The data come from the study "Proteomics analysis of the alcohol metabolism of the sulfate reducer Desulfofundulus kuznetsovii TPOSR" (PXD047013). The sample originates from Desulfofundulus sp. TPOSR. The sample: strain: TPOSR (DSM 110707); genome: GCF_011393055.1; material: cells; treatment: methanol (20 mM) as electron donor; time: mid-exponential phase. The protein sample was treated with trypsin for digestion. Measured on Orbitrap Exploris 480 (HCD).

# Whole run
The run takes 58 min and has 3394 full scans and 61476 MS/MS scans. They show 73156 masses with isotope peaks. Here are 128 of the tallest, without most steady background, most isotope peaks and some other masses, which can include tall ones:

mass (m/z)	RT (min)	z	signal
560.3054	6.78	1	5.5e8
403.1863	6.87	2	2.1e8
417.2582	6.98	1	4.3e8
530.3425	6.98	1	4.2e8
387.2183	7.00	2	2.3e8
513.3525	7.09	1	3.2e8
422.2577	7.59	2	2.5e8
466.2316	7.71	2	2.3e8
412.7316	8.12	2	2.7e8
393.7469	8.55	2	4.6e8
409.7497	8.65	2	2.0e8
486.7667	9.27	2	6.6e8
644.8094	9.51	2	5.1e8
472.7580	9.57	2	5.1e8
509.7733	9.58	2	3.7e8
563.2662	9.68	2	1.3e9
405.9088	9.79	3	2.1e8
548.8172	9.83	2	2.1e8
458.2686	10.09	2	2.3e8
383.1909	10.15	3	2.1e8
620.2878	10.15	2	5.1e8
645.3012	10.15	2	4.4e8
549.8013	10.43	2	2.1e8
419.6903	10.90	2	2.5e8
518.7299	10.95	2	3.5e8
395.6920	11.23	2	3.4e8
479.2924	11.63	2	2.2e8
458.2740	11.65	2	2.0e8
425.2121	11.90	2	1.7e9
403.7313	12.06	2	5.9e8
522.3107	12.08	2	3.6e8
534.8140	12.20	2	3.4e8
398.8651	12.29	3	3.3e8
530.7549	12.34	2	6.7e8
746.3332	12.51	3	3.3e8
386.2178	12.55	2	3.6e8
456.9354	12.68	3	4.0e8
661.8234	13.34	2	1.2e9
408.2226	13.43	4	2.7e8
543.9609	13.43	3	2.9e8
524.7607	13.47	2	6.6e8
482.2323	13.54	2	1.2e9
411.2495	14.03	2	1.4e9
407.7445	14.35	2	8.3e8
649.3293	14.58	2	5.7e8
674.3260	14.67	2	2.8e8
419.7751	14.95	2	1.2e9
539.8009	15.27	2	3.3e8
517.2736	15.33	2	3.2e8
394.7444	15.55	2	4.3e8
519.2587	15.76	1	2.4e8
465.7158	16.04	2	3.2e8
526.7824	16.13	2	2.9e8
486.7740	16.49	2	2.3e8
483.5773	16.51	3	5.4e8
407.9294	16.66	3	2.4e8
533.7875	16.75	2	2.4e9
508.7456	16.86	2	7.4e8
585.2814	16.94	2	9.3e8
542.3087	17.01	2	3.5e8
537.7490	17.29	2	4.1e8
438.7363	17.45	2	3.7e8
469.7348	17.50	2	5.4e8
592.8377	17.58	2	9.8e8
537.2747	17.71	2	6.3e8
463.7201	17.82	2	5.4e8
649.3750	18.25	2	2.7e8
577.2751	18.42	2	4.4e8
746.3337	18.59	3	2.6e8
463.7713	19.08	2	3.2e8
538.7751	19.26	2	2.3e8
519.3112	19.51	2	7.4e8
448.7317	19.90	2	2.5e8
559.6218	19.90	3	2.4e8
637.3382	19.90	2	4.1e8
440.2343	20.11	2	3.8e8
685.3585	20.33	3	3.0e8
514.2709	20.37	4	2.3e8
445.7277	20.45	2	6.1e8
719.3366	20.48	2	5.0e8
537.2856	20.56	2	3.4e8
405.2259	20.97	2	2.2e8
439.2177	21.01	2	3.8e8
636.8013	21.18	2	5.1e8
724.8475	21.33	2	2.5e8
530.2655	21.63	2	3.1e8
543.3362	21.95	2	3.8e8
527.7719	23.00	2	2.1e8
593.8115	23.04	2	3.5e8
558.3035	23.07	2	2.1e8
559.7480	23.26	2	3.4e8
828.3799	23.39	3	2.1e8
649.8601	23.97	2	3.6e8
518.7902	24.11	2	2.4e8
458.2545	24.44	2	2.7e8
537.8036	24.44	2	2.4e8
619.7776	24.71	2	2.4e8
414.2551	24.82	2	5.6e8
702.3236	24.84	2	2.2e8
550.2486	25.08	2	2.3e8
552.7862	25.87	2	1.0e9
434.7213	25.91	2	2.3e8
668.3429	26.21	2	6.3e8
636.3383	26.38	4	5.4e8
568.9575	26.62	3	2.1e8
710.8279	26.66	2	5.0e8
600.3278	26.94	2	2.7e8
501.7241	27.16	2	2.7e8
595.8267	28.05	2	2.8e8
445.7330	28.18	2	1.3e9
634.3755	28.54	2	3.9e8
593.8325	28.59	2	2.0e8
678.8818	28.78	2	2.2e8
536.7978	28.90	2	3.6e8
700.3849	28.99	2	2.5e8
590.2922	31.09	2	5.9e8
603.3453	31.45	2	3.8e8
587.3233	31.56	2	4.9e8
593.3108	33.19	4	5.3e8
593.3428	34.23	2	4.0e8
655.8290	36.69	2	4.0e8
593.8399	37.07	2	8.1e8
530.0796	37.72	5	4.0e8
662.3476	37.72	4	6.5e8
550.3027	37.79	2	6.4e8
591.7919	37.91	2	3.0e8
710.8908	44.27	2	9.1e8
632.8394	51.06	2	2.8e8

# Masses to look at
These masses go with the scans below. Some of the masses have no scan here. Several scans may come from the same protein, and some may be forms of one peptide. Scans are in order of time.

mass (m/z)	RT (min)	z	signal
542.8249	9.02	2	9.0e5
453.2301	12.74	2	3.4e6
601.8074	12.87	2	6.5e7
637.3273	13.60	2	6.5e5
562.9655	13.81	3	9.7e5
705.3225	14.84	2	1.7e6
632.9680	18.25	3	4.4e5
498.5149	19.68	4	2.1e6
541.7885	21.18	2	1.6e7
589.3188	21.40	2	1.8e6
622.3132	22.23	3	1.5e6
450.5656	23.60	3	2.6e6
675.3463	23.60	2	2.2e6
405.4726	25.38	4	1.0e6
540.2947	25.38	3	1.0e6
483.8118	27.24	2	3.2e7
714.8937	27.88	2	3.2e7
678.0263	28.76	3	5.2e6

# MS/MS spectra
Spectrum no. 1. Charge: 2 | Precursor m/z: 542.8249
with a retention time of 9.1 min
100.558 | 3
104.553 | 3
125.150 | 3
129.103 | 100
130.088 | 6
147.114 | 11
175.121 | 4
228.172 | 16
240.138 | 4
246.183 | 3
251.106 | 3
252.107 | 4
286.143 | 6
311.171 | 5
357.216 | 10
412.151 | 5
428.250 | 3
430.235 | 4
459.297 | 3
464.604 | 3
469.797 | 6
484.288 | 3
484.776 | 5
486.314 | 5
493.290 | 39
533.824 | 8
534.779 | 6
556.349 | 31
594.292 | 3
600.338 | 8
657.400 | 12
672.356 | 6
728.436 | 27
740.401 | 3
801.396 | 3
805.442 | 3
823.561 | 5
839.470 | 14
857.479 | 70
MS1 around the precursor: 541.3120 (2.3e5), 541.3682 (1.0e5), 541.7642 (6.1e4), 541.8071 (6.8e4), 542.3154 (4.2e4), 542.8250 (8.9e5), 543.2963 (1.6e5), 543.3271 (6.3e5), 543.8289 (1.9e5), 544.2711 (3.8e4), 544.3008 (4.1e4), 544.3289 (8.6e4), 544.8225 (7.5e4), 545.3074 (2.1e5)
Sequence: VKEATPGGVVK 0.99
Fragment annotation:
147.114 y1
246.183 y2
459.297 y5
556.349 y6
657.400 y7
728.436 y8
857.479 y9
493.290 y10(2+)
228.172 b2
357.216 b3
428.250 b4
740.401 b8
839.470 b9
129.103 y1-18
130.088 y1-17
484.288 y10-18(2+)
484.776 y10-17(2+)
533.824 parent-18(2+)
311.171 internal-PGGV
430.235 internal-KEAT

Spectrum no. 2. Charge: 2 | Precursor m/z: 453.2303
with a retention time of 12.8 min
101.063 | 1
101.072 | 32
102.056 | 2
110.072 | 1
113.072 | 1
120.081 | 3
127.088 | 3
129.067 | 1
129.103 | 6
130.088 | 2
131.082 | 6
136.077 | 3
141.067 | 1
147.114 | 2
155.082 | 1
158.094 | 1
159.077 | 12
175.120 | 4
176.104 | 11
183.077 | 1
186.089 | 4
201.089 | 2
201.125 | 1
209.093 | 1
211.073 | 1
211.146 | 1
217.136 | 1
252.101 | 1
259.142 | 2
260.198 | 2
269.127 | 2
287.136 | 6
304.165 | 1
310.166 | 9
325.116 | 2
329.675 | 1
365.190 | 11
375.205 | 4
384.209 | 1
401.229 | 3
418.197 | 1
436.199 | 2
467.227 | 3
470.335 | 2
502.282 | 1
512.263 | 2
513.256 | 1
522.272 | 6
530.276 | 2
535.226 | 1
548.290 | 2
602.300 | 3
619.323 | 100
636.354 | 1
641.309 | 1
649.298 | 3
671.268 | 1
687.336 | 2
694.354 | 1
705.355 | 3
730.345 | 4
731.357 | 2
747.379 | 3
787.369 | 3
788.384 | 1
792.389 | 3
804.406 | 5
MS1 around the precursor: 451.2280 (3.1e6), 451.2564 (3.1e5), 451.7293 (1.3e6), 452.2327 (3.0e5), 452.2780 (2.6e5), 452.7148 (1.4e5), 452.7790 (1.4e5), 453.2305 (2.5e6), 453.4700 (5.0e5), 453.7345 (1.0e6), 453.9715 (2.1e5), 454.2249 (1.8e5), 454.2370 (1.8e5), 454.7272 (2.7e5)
Sequence: TGQPFREA 0.99
Fragment annotation:
375.205 y3
522.272 y4
619.323 y5
310.166 y5(2+)
747.379 y6
804.406 y7
159.077 b2
287.136 b3
201.089 y2-18
602.300 y5-17
365.190 y6-18(2+)
141.067 b2-18
269.127 b3-18
131.082 a2
259.142 a3
158.094 internal-GQ-28
186.089 internal-GQ
401.229 internal-PFR
530.276 internal-PFRE
101.072 imm. Q
102.056 imm. E
120.081 imm. F

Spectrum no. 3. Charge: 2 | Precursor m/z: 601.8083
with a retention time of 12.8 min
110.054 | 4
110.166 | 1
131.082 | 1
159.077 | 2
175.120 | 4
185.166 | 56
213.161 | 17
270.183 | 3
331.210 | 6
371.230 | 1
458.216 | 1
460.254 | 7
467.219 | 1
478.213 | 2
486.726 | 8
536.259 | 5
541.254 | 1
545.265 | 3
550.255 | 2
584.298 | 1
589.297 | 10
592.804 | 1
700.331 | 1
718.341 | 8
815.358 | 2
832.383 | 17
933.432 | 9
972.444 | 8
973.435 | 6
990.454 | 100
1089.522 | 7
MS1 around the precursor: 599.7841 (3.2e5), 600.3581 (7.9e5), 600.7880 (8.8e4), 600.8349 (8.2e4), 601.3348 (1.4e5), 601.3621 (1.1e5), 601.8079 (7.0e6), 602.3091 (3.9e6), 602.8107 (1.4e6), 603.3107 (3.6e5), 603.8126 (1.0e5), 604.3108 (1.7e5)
Sequence: LVGTNEEEGVR 0.99
Fragment annotation:
175.120 y1
331.210 y3
460.254 y4
589.297 y5
718.341 y6
832.383 y7
933.432 y8
467.219 y8(2+)
990.454 y9
1089.522 y10
545.265 y10(2+)
213.161 b2
270.183 b3
371.230 b4
700.331 y6-18
815.358 y7-17
458.216 y8-18(2+)
972.444 y9-18
973.435 y9-17
486.726 y9-18(2+)
536.259 y10-18(2+)
185.166 a2
592.804 parent-18(2+)
131.082 internal-GT-28
159.077 internal-GT

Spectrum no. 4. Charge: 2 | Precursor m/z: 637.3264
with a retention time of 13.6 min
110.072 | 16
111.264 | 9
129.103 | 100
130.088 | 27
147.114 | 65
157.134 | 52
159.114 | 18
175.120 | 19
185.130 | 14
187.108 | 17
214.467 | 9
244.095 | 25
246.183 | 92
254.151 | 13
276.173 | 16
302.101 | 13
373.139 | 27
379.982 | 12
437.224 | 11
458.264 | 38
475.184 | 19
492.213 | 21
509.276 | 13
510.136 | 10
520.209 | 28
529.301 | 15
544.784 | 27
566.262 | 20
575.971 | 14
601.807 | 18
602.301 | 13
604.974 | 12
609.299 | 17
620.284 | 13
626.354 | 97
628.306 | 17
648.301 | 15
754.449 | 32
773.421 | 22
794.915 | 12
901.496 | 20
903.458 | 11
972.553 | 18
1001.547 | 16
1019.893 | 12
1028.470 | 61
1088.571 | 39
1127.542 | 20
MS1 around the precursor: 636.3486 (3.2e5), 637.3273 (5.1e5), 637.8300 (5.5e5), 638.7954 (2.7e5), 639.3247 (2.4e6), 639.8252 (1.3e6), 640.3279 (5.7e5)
Sequence: AGDEFKPAPDVK 0.99
Fragment annotation:
147.114 y1
246.183 y2
458.264 y4
529.301 y5
626.354 y6
754.449 y7
601.807 y11(2+)
244.095 b3
373.139 b4
520.209 b5
648.301 b6
1028.470 b10
1127.542 b11
129.103 y1-18
130.088 y1-17
492.213 a5
276.173 internal-FK
302.101 internal-GDE

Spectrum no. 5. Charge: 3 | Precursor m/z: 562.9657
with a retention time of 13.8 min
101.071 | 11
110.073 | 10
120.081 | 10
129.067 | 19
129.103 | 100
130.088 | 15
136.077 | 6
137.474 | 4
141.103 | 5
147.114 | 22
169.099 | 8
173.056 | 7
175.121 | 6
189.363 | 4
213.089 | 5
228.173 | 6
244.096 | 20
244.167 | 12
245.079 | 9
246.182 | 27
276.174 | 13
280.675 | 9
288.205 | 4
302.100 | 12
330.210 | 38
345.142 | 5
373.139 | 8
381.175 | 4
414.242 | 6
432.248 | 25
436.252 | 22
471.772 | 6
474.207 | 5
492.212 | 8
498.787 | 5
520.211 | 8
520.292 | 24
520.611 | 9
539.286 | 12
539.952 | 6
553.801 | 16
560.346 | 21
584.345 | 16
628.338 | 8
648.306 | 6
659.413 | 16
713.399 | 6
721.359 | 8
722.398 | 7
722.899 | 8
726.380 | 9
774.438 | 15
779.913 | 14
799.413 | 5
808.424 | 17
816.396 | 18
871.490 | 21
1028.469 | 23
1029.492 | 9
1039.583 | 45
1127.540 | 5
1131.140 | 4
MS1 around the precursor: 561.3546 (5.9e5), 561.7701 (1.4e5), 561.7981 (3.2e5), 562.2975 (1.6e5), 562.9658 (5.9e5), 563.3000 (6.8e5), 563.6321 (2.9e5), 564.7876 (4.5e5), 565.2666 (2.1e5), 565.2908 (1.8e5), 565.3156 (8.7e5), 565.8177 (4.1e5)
Compared with scan 4, this peptide measures about 413.24 Da heavier. The peaks in common include scan 4's b3, b4, b5, b6, b10, b11, y1 and y2. Shifted by that mass, divided by the ion's charge: scan 4's y4 to 871.490 (y8 here), y6 to 1039.583 (y10 here), y11(2+) to 808.424 (y15(2+) here).
Sequence: AGDEFKPAPDVKGEVK 0.99
Fragment annotation:
147.114 y1
246.182 y2
432.248 y4
560.346 y5
280.675 y5(2+)
659.413 y6
330.210 y6(2+)
774.438 y7
871.490 y8
436.252 y8(2+)
471.772 y9(2+)
1039.583 y10
520.292 y10(2+)
584.345 y11(2+)
722.398 y13(2+)
779.913 y14(2+)
808.424 y15(2+)
539.286 y15(3+)
129.067 b2
244.096 b3
373.139 b4
520.211 b5
648.306 b6
816.396 b8
1028.469 b10
1127.540 b11
721.359 b14(2+)
129.103 y1-18
130.088 y1-17
228.173 y2-18
414.242 y4-18
713.399 y13-18(2+)
799.413 y15-18(2+)
101.071 a2
345.142 a4
492.212 a5
141.103 internal-PA-28
169.099 internal-PA
173.056 internal-GD
213.089 internal-PD
245.079 internal-DE
276.174 internal-FK
302.100 internal-GDE
120.081 imm. F
722.899 y13(2+)+i

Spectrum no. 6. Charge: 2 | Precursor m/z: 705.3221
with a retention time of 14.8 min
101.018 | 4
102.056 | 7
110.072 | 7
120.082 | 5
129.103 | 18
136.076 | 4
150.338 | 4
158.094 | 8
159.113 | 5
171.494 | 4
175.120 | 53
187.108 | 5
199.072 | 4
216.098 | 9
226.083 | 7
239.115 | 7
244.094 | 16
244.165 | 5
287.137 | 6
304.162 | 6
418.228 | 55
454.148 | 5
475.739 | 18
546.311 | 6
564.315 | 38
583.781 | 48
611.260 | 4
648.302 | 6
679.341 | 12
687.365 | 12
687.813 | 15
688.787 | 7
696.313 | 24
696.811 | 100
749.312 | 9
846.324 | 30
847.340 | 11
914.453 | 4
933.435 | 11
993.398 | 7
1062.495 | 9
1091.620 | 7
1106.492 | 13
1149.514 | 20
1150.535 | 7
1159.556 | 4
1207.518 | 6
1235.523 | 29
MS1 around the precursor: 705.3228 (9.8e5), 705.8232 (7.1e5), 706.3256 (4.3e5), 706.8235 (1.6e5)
Sequence: NESEDRDFIER 0.99
Fragment annotation:
175.120 y1
304.162 y2
564.315 y4
679.341 y5
418.228 y6(2+)
475.739 y7(2+)
583.781 y9(2+)
648.302 y10(2+)
244.094 b2
846.324 b7
993.398 b8
1106.492 b9
1235.523 b10
158.094 y1-17
287.137 y2-17
546.311 y4-18
933.435 y7-17
1062.495 y8-17
1149.514 y9-17
226.083 b2-18
216.098 a2
696.313 parent-18(2+)
696.811 parent-17(2+)
102.056 imm. E
120.082 imm. F

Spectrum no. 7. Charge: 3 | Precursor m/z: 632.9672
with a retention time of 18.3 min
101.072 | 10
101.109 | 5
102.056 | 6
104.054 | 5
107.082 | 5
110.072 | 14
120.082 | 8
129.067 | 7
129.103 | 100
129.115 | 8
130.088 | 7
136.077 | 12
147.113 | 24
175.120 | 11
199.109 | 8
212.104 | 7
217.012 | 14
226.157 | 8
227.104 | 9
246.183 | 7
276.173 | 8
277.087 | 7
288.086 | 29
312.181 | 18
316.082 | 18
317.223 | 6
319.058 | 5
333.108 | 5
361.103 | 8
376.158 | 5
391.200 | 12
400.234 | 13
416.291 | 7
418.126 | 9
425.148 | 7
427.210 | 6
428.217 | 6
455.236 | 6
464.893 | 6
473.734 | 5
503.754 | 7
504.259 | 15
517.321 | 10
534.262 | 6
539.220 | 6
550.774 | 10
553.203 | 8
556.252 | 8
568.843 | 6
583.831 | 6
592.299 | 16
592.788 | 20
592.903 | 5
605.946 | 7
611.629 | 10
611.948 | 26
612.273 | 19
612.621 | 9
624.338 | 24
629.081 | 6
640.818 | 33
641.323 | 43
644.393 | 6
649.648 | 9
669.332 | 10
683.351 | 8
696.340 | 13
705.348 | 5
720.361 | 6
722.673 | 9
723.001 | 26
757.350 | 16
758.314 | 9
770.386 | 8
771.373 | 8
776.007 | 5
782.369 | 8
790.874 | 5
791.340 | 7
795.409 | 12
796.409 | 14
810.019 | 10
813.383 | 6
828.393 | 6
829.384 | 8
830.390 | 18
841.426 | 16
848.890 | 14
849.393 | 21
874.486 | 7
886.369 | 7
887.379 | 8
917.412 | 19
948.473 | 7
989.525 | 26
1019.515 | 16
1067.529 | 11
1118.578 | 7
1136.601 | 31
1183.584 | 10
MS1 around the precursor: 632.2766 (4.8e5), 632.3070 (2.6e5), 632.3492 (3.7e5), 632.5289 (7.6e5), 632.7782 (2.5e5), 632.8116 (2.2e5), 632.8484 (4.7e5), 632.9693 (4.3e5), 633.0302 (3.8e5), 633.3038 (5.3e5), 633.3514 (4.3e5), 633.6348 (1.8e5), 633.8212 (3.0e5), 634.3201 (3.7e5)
Sequence: not identified

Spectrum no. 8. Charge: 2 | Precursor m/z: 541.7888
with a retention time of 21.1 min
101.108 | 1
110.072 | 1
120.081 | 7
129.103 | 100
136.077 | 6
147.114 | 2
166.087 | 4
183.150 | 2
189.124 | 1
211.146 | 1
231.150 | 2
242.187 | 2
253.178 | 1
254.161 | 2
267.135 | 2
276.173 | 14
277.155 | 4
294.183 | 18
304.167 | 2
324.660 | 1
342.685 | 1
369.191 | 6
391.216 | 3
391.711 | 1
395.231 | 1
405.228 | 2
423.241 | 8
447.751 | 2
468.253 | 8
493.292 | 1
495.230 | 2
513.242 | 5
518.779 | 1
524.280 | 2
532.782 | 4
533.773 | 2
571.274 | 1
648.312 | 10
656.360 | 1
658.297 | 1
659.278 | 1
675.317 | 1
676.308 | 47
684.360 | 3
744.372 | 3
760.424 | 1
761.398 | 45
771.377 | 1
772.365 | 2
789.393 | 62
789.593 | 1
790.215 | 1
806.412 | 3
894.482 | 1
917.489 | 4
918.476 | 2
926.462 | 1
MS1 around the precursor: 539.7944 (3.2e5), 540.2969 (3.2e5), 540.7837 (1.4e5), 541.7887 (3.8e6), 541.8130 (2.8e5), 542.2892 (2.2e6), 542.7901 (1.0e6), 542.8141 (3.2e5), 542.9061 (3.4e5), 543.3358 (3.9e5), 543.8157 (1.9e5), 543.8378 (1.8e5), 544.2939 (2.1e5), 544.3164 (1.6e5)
Sequence: RPDGSYIKF 0.99
Fragment annotation:
166.087 y1
294.183 y2
926.462 y8
254.161 b2
369.191 b3
513.242 b5
676.308 b6
789.393 b7
917.489 b8
276.173 y2-18
277.155 y2-17
495.230 b5-18
658.297 b6-18
659.278 b6-17
771.377 b7-18
772.365 b7-17
648.312 a6
761.398 a7
532.782 parent-18(2+)
242.187 internal-IK
101.108 imm. K
120.081 imm. F
136.077 imm. Y

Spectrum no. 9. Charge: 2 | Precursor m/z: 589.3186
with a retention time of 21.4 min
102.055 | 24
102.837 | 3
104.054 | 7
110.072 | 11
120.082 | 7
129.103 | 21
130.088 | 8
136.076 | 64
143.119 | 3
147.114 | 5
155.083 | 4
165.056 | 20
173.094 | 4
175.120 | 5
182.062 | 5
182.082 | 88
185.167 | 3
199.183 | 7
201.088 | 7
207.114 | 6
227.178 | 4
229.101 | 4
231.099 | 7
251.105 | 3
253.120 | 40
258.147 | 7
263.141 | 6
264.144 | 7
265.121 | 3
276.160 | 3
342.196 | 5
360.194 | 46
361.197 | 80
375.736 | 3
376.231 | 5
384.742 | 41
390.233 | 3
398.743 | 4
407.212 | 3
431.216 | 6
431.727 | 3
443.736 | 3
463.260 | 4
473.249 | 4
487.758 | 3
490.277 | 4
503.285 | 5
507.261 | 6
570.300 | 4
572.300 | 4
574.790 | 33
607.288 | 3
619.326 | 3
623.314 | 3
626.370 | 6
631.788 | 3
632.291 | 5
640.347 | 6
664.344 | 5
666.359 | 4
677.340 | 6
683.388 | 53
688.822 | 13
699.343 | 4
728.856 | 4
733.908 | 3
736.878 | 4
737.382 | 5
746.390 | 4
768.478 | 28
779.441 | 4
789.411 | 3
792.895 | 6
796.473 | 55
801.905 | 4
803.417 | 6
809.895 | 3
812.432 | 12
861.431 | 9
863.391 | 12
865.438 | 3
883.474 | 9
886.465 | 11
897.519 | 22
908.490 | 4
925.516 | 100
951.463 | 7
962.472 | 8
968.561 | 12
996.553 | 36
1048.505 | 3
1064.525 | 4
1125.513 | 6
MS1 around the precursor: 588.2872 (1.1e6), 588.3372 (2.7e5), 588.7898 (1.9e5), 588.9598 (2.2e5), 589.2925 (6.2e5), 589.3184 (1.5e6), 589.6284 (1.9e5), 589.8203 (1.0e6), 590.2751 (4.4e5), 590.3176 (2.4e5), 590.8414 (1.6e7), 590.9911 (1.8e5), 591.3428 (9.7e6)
Sequence: ILRENGIEAY 0.99
Fragment annotation:
182.082 y1
253.120 y2
951.463 y8
1064.525 y9
227.178 b2
626.370 b5
683.388 b6
342.196 b6(2+)
796.473 b7
398.743 b7(2+)
925.516 b8
463.260 b8(2+)
996.553 b9
666.359 b6-17
779.441 b7-17
390.233 b7-17(2+)
908.490 b8-17
199.183 a2
768.478 a7
897.519 a8
968.561 a9
173.094 internal-EA-28
201.088 internal-EA
102.055 imm. E
136.076 imm. Y

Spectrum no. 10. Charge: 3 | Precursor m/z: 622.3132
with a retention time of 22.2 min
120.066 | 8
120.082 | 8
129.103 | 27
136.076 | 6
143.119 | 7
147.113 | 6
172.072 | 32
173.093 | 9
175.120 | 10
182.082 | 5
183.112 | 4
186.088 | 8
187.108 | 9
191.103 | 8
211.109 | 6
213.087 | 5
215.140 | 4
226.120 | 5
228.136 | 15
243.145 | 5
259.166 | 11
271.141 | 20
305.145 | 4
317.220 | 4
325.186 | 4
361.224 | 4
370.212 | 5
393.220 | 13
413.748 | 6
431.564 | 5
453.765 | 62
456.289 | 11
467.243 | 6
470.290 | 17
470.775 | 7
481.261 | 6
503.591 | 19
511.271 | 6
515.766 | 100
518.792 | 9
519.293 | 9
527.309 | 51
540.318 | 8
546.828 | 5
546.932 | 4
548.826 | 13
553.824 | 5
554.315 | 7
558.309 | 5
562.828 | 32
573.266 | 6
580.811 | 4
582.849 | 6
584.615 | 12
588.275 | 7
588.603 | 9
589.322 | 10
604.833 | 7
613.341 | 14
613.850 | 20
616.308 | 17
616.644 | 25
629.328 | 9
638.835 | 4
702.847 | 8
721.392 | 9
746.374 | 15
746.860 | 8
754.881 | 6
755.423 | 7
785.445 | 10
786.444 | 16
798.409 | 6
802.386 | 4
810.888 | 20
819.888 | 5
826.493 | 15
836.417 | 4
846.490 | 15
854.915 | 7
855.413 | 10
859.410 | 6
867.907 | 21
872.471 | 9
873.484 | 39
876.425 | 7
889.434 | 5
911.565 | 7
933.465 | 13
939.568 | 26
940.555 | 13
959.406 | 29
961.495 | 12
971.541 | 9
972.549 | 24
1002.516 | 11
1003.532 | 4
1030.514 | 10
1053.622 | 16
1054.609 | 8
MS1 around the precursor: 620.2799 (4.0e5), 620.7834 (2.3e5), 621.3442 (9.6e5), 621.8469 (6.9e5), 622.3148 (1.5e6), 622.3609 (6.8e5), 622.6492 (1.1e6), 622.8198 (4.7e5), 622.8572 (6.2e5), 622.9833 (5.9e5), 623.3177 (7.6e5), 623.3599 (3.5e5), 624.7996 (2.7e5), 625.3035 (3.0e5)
Sequence: LNESEDRDFIERVSR 0.99
Fragment annotation:
175.120 y1
361.224 y3
259.166 y4(2+)
453.765 y7(2+)
511.271 y8(2+)
589.322 y9(2+)
754.881 y12(2+)
503.591 y12(3+)
876.425 y14(2+)
584.615 y14(3+)
228.136 b2
573.266 b5
959.406 b8
802.386 b13(2+)
629.328 y5-17
1003.532 y8-18
580.811 y9-17(2+)
702.847 y11-17(2+)
746.374 y12-17(2+)
810.888 y13-17(2+)
867.907 y14-17(2+)
211.109 b2-17
616.308 parent-18(3+)
616.644 parent-17(3+)
120.082 imm. F
Further peaks fit a co-eluting peptide: GNVVSPEEIVAK, 2+, precursor 621.34. Ions: y1 147.113, b2 172.072, b3 271.141, y3 317.220, b4 370.212, y7 785.445, y9 971.541

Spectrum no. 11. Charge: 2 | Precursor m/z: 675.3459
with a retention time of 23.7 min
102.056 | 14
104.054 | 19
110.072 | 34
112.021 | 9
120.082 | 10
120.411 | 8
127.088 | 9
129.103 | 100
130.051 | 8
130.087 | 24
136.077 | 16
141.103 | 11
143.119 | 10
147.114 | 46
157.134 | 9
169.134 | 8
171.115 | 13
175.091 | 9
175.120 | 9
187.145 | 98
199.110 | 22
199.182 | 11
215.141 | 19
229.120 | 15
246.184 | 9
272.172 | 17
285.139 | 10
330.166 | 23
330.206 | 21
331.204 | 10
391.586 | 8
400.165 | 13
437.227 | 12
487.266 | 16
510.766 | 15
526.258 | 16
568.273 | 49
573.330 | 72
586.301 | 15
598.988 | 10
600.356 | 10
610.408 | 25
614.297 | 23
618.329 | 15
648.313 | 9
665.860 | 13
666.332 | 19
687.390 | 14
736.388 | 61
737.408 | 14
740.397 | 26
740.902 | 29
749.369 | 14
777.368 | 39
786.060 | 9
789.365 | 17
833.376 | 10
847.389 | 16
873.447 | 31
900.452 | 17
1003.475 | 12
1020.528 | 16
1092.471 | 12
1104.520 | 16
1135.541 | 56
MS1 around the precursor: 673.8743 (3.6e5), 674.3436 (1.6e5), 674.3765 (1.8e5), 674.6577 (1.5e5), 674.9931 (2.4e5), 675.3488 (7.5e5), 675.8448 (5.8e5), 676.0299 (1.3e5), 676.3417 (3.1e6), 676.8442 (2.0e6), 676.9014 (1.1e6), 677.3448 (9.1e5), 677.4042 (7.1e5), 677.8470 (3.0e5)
Sequence: TIDFHYPETVK 0.99
Fragment annotation:
147.114 y1
246.184 y2
573.330 y5
736.388 y6
873.447 y7
437.227 y7(2+)
1020.528 y8
510.766 y8(2+)
1135.541 y9
568.273 y9(2+)
215.141 b2
330.166 b3
614.297 b5
777.368 b6
1104.520 b9
129.103 y1-18
130.087 y1-17
330.206 y3-17
1003.475 y8-17
187.145 a2
586.301 a5
749.369 a6
666.332 parent-18(2+)
229.120 internal-ID
400.165 internal-DFH
102.056 imm. E
110.072 imm. H
120.082 imm. F
136.077 imm. Y

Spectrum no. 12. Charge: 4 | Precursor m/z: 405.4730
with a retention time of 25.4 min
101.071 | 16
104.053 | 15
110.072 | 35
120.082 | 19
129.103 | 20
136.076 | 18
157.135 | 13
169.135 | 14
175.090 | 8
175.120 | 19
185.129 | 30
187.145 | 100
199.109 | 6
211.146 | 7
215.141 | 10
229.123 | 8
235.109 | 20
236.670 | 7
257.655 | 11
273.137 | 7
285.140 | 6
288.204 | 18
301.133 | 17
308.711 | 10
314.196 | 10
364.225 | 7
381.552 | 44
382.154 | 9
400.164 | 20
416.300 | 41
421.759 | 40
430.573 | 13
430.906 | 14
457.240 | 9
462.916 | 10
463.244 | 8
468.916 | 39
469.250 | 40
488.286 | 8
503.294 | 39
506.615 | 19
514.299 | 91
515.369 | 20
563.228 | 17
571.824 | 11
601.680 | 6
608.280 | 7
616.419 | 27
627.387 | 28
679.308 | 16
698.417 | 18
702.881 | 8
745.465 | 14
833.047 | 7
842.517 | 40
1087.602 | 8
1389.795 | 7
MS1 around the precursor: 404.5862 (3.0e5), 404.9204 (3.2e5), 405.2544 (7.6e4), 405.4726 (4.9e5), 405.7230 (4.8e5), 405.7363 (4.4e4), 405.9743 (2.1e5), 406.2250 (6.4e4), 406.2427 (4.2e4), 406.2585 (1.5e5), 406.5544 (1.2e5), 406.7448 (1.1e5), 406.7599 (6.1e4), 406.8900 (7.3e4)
Relative to scan 11, this peptide measures about 269.19 Da heavier. Shared peaks include scan 11's b2. Shifted by that mass, divided by the ion's charge: scan 11's y1 to 416.300 (y3 here), y2 to 515.369 (y4 here), y5 to 842.517 (y7 here), y7(2+) to 571.824 (y9(2+) here), y9(2+) to 702.881 (y11(2+) here).
Sequence: TIDFHYPETVKLR 0.99
Fragment annotation:
175.120 y1
288.204 y2
416.300 y3
515.369 y4
616.419 y5
308.711 y5(2+)
745.465 y6
842.517 y7
421.759 y7(2+)
503.294 y8(2+)
571.824 y9(2+)
381.552 y9(3+)
430.573 y10(3+)
702.881 y11(2+)
468.916 y11(3+)
506.615 y12(3+)
215.141 b2
364.225 y6-18(2+)
187.145 a2
273.137 internal-HY-28
301.133 internal-HY
400.164 internal-DFH
563.228 internal-DFHY
110.072 imm. H
120.082 imm. F
136.076 imm. Y
430.906 y10(3+)+i
469.250 y11(3+)+i

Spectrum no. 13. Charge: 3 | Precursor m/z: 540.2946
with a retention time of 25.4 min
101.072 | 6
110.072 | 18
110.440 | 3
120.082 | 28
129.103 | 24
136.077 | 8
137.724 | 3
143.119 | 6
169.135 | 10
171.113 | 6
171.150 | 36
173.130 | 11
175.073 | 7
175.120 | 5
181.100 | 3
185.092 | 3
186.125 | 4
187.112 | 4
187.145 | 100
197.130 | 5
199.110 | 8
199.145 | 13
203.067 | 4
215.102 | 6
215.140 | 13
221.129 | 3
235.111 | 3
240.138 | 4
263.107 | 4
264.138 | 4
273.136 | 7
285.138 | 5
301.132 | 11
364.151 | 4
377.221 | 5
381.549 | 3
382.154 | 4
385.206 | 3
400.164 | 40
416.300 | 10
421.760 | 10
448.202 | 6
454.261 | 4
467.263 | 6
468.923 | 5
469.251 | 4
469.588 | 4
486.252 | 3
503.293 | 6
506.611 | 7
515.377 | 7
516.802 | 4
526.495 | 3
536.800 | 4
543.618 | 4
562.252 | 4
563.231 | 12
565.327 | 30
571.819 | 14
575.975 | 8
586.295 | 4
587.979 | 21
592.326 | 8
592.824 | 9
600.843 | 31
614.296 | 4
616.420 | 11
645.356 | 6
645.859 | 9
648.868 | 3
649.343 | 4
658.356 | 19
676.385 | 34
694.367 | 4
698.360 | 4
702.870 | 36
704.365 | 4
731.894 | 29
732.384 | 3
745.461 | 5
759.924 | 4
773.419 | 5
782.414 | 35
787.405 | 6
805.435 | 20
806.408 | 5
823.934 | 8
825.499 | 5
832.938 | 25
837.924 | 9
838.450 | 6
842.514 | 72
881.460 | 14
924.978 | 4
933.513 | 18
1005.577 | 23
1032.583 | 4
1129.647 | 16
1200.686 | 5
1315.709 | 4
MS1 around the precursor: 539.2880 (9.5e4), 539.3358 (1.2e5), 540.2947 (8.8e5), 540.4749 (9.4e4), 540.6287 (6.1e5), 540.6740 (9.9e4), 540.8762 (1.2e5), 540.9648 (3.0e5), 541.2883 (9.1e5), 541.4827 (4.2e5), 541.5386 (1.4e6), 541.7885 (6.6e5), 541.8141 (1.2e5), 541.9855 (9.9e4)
Same neutral mass as scan 12, at another charge and at about the same time. Recurring here: that scan's y5, y6, y7, y7(2+), y8(2+), y9(2+), y11(2+) and y12(3+).
Sequence: TIDFHYPETVKLR 0.99
Fragment annotation:
175.120 y1
416.300 y3
616.420 y5
745.461 y6
842.514 y7
421.760 y7(2+)
1005.577 y8
503.293 y8(2+)
571.819 y9(2+)
645.356 y10(2+)
702.870 y11(2+)
506.611 y12(3+)
215.140 b2
614.296 b5
197.130 b2-18
187.145 a2
400.164 internal-DFH
448.202 internal-FHY
563.231 internal-DFHY
110.072 imm. H
120.082 imm. F
136.077 imm. Y
645.859 y10(2+)+i

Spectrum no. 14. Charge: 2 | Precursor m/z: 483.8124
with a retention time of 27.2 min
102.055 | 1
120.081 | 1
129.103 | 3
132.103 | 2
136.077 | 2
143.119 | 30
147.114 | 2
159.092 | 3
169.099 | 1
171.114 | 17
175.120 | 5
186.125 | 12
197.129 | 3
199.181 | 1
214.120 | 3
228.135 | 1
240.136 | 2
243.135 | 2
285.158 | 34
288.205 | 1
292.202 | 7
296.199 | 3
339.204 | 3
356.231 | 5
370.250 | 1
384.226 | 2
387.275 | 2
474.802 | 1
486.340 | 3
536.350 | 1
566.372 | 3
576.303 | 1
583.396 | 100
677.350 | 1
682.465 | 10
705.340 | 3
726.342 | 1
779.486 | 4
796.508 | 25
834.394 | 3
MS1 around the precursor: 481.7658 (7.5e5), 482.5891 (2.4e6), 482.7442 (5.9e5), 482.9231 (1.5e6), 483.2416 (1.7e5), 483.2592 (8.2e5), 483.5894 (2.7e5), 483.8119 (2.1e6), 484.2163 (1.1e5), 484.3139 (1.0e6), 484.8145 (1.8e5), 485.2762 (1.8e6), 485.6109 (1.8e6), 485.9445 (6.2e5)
Sequence: GINVPVVIR 0.99
Fragment annotation:
175.120 y1
288.205 y2
387.275 y3
486.340 y4
583.396 y5
292.202 y5(2+)
682.465 y6
796.508 y7
171.114 b2
285.158 b3
384.226 b4
370.250 y3-17
566.372 y5-17
779.486 y7-17
143.119 a2
356.231 a4
474.802 parent-18(2+)
186.125 internal-NV-28
197.129 internal-VP
214.120 internal-NV
228.135 internal-IN
296.199 internal-VPV

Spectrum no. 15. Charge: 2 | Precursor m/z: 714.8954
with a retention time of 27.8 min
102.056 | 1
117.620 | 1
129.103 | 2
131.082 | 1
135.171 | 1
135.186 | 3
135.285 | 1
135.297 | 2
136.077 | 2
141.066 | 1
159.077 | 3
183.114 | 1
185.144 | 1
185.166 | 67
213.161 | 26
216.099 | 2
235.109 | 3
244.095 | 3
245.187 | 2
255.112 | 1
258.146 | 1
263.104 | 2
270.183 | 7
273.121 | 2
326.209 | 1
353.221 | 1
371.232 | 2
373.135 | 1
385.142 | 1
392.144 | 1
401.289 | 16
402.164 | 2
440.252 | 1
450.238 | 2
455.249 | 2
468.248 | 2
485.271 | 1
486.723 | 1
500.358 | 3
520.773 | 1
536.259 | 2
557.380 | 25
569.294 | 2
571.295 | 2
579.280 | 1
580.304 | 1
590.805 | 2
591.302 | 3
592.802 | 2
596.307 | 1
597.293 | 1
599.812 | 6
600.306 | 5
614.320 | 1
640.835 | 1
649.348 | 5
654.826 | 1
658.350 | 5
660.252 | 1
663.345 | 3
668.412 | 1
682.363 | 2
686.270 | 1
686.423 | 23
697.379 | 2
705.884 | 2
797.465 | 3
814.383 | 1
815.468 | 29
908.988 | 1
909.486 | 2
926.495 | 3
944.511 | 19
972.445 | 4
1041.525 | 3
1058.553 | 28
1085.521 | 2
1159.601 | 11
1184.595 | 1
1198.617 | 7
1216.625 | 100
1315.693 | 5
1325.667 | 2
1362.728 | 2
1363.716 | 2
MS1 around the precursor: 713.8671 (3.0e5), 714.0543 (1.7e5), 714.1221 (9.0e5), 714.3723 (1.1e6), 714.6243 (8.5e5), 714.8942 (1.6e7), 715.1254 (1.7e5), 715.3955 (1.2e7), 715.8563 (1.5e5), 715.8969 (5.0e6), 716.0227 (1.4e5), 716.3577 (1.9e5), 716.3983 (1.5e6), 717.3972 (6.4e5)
Relative to scan 3, this peptide measures about 226.17 Da heavier. The peaks in common include that scan's b2, b3 and b4. Shifted by that mass: that scan's y1 to 401.289 (y3 here), y3 to 557.380 (y5 here), y4 to 686.423 (y6 here), y5 to 815.468 (y7 here), y6 to 944.511 (y8 here).
Sequence: LVGTNEEEGVRIL 0.99
Fragment annotation:
245.187 y2
401.289 y3
500.358 y4
557.380 y5
686.423 y6
815.468 y7
944.511 y8
1058.553 y9
1159.601 y10
580.304 y10(2+)
1216.625 y11
1315.693 y12
658.350 y12(2+)
213.161 b2
270.183 b3
371.232 b4
485.271 b5
614.320 b6
1184.595 b11
592.802 b11(2+)
649.348 b12(2+)
668.412 y6-18
926.495 y8-18
1041.525 y9-17
520.773 y9-18(2+)
571.295 y10-18(2+)
1198.617 y11-18
599.812 y11-18(2+)
600.306 y11-17(2+)
353.221 b4-18
468.248 b5-17
596.307 b6-18
597.293 b6-17
640.835 b12-17(2+)
185.166 a2
705.884 parent-18(2+)
131.082 internal-GT-28
141.066 internal-GT-18
159.077 internal-GT
216.099 internal-TN
244.095 internal-NE
255.112 internal-GTN-18
258.146 internal-VGT
273.121 internal-GTN
373.135 internal-NEE
402.164 internal-GTNE
102.056 imm. E

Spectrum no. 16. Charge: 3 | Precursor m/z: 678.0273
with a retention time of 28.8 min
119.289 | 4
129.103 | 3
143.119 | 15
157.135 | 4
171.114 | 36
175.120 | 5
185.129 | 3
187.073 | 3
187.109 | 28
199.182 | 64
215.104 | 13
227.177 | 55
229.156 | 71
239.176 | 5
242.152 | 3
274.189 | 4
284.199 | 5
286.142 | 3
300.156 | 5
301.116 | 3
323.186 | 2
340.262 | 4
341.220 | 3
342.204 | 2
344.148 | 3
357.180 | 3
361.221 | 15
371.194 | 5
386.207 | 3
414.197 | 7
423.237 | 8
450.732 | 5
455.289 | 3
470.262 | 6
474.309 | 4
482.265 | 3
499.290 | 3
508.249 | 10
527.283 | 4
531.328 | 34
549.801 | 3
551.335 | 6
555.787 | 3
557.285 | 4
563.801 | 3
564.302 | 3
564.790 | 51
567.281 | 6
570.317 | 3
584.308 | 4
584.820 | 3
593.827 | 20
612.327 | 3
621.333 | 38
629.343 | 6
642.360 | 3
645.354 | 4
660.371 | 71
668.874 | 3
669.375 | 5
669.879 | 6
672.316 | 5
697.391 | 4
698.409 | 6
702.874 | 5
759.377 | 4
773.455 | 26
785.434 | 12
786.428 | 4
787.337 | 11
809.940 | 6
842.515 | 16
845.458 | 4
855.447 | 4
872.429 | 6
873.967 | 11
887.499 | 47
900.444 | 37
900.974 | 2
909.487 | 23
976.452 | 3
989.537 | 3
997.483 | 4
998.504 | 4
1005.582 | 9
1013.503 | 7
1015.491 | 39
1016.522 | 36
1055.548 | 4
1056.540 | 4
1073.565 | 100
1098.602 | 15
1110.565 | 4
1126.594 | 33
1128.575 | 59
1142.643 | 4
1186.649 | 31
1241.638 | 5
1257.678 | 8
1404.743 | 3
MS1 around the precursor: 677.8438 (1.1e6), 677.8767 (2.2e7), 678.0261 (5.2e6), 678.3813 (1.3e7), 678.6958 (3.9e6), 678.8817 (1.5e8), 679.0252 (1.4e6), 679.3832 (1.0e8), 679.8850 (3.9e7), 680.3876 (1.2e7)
Compared with scan 12, the neutral mass is about 413.20 Da heavier. Recurring here: scan 12's y1, y7 and y11(2+).
Sequence: DVAGATIDFHYPETVKLR 0.90
Fragment annotation:
175.120 y1
842.515 y7
1005.582 y8
1142.643 y9
645.354 y10(2+)
1404.743 y11
702.874 y11(2+)
809.940 y13(2+)
845.458 y14(2+)
873.967 y15(2+)
909.487 y16(2+)
215.104 b2
286.142 b3
414.197 b5
900.974 y16-17(2+)
872.429 b9-18
187.109 a2
386.207 a5

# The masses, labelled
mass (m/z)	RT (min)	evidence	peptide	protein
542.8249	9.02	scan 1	VKEATPGGVVK	rplN
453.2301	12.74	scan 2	TGQPFREA	Heterodisulfide reductase subunit C (A0A1M6DI86)
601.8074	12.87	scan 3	LVGTNEEEGVR	sucC
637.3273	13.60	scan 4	AGDEFKPAPDVK	Copper amine oxidase N-terminal domain-containing protein (A0A1M6JYG9)
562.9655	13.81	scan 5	AGDEFKPAPDVKGEVK	Copper amine oxidase N-terminal domain-containing protein (A0A1M6JYG9)
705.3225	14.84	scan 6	NESEDRDFIER	Heterodisulfide reductase subunit C (A0A1M6DI86)
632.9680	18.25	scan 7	unlabelled	-
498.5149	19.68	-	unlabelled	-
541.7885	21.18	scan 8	RPDGSYIKF	rplN
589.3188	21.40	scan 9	ILRENGIEAY	sucC
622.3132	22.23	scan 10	LNESEDRDFIERVSR	Heterodisulfide reductase subunit C (A0A1M6DI86)
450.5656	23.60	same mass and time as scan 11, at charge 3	TIDFHYPETVK	Acetolactate synthase (A0A1M6E5D1)
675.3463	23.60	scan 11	TIDFHYPETVK	Acetolactate synthase (A0A1M6E5D1)
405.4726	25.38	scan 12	TIDFHYPETVKLR	Acetolactate synthase (A0A1M6E5D1)
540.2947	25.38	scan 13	TIDFHYPETVKLR	Acetolactate synthase (A0A1M6E5D1)
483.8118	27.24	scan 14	GINVPVVIR	sucC
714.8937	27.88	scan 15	LVGTNEEEGVRIL	sucC
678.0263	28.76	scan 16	DVAGATIDFHYPETVKLR	Acetolactate synthase (A0A1M6E5D1)

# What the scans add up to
- Scans 1 and 8: 2 peptides of Large ribosomal subunit protein uL14 (rplN, A0A6N7ILX6, Desulfofundulus thermobenzoicus). These scans cover residues 43-53 and 71-79 of its 122 residues.
- Scans 2, 6 and 10: 3 peptides of Heterodisulfide reductase subunit C (SAMN02745219_00922, A0A1M6DI86, Desulfofundulus thermosubterraneus). These scans cover residues 6-20 and 144-151 of its 190 residues.
- Scans 3, 9, 14 and 15: 4 peptides of Succinate--CoA ligase [ADP-forming] subunit beta (sucC, A0A1M6BK30, Desulfofundulus thermosubterraneus). These scans cover residues 324-353 of its 371 residues.
- Scans 4 and 5: 2 peptides of Copper amine oxidase N-terminal domain-containing protein (SAMN02745219_02739, A0A1M6JYG9, Desulfofundulus thermosubterraneus). These scans cover residues 101-116 of its 354 residues.
- Scans 11, 12, 13 and 16: 3 peptides of Acetolactate synthase (SAMN02745219_01101, A0A1M6E5D1, Desulfofundulus thermosubterraneus). These scans cover residues 162-179 of its 554 residues.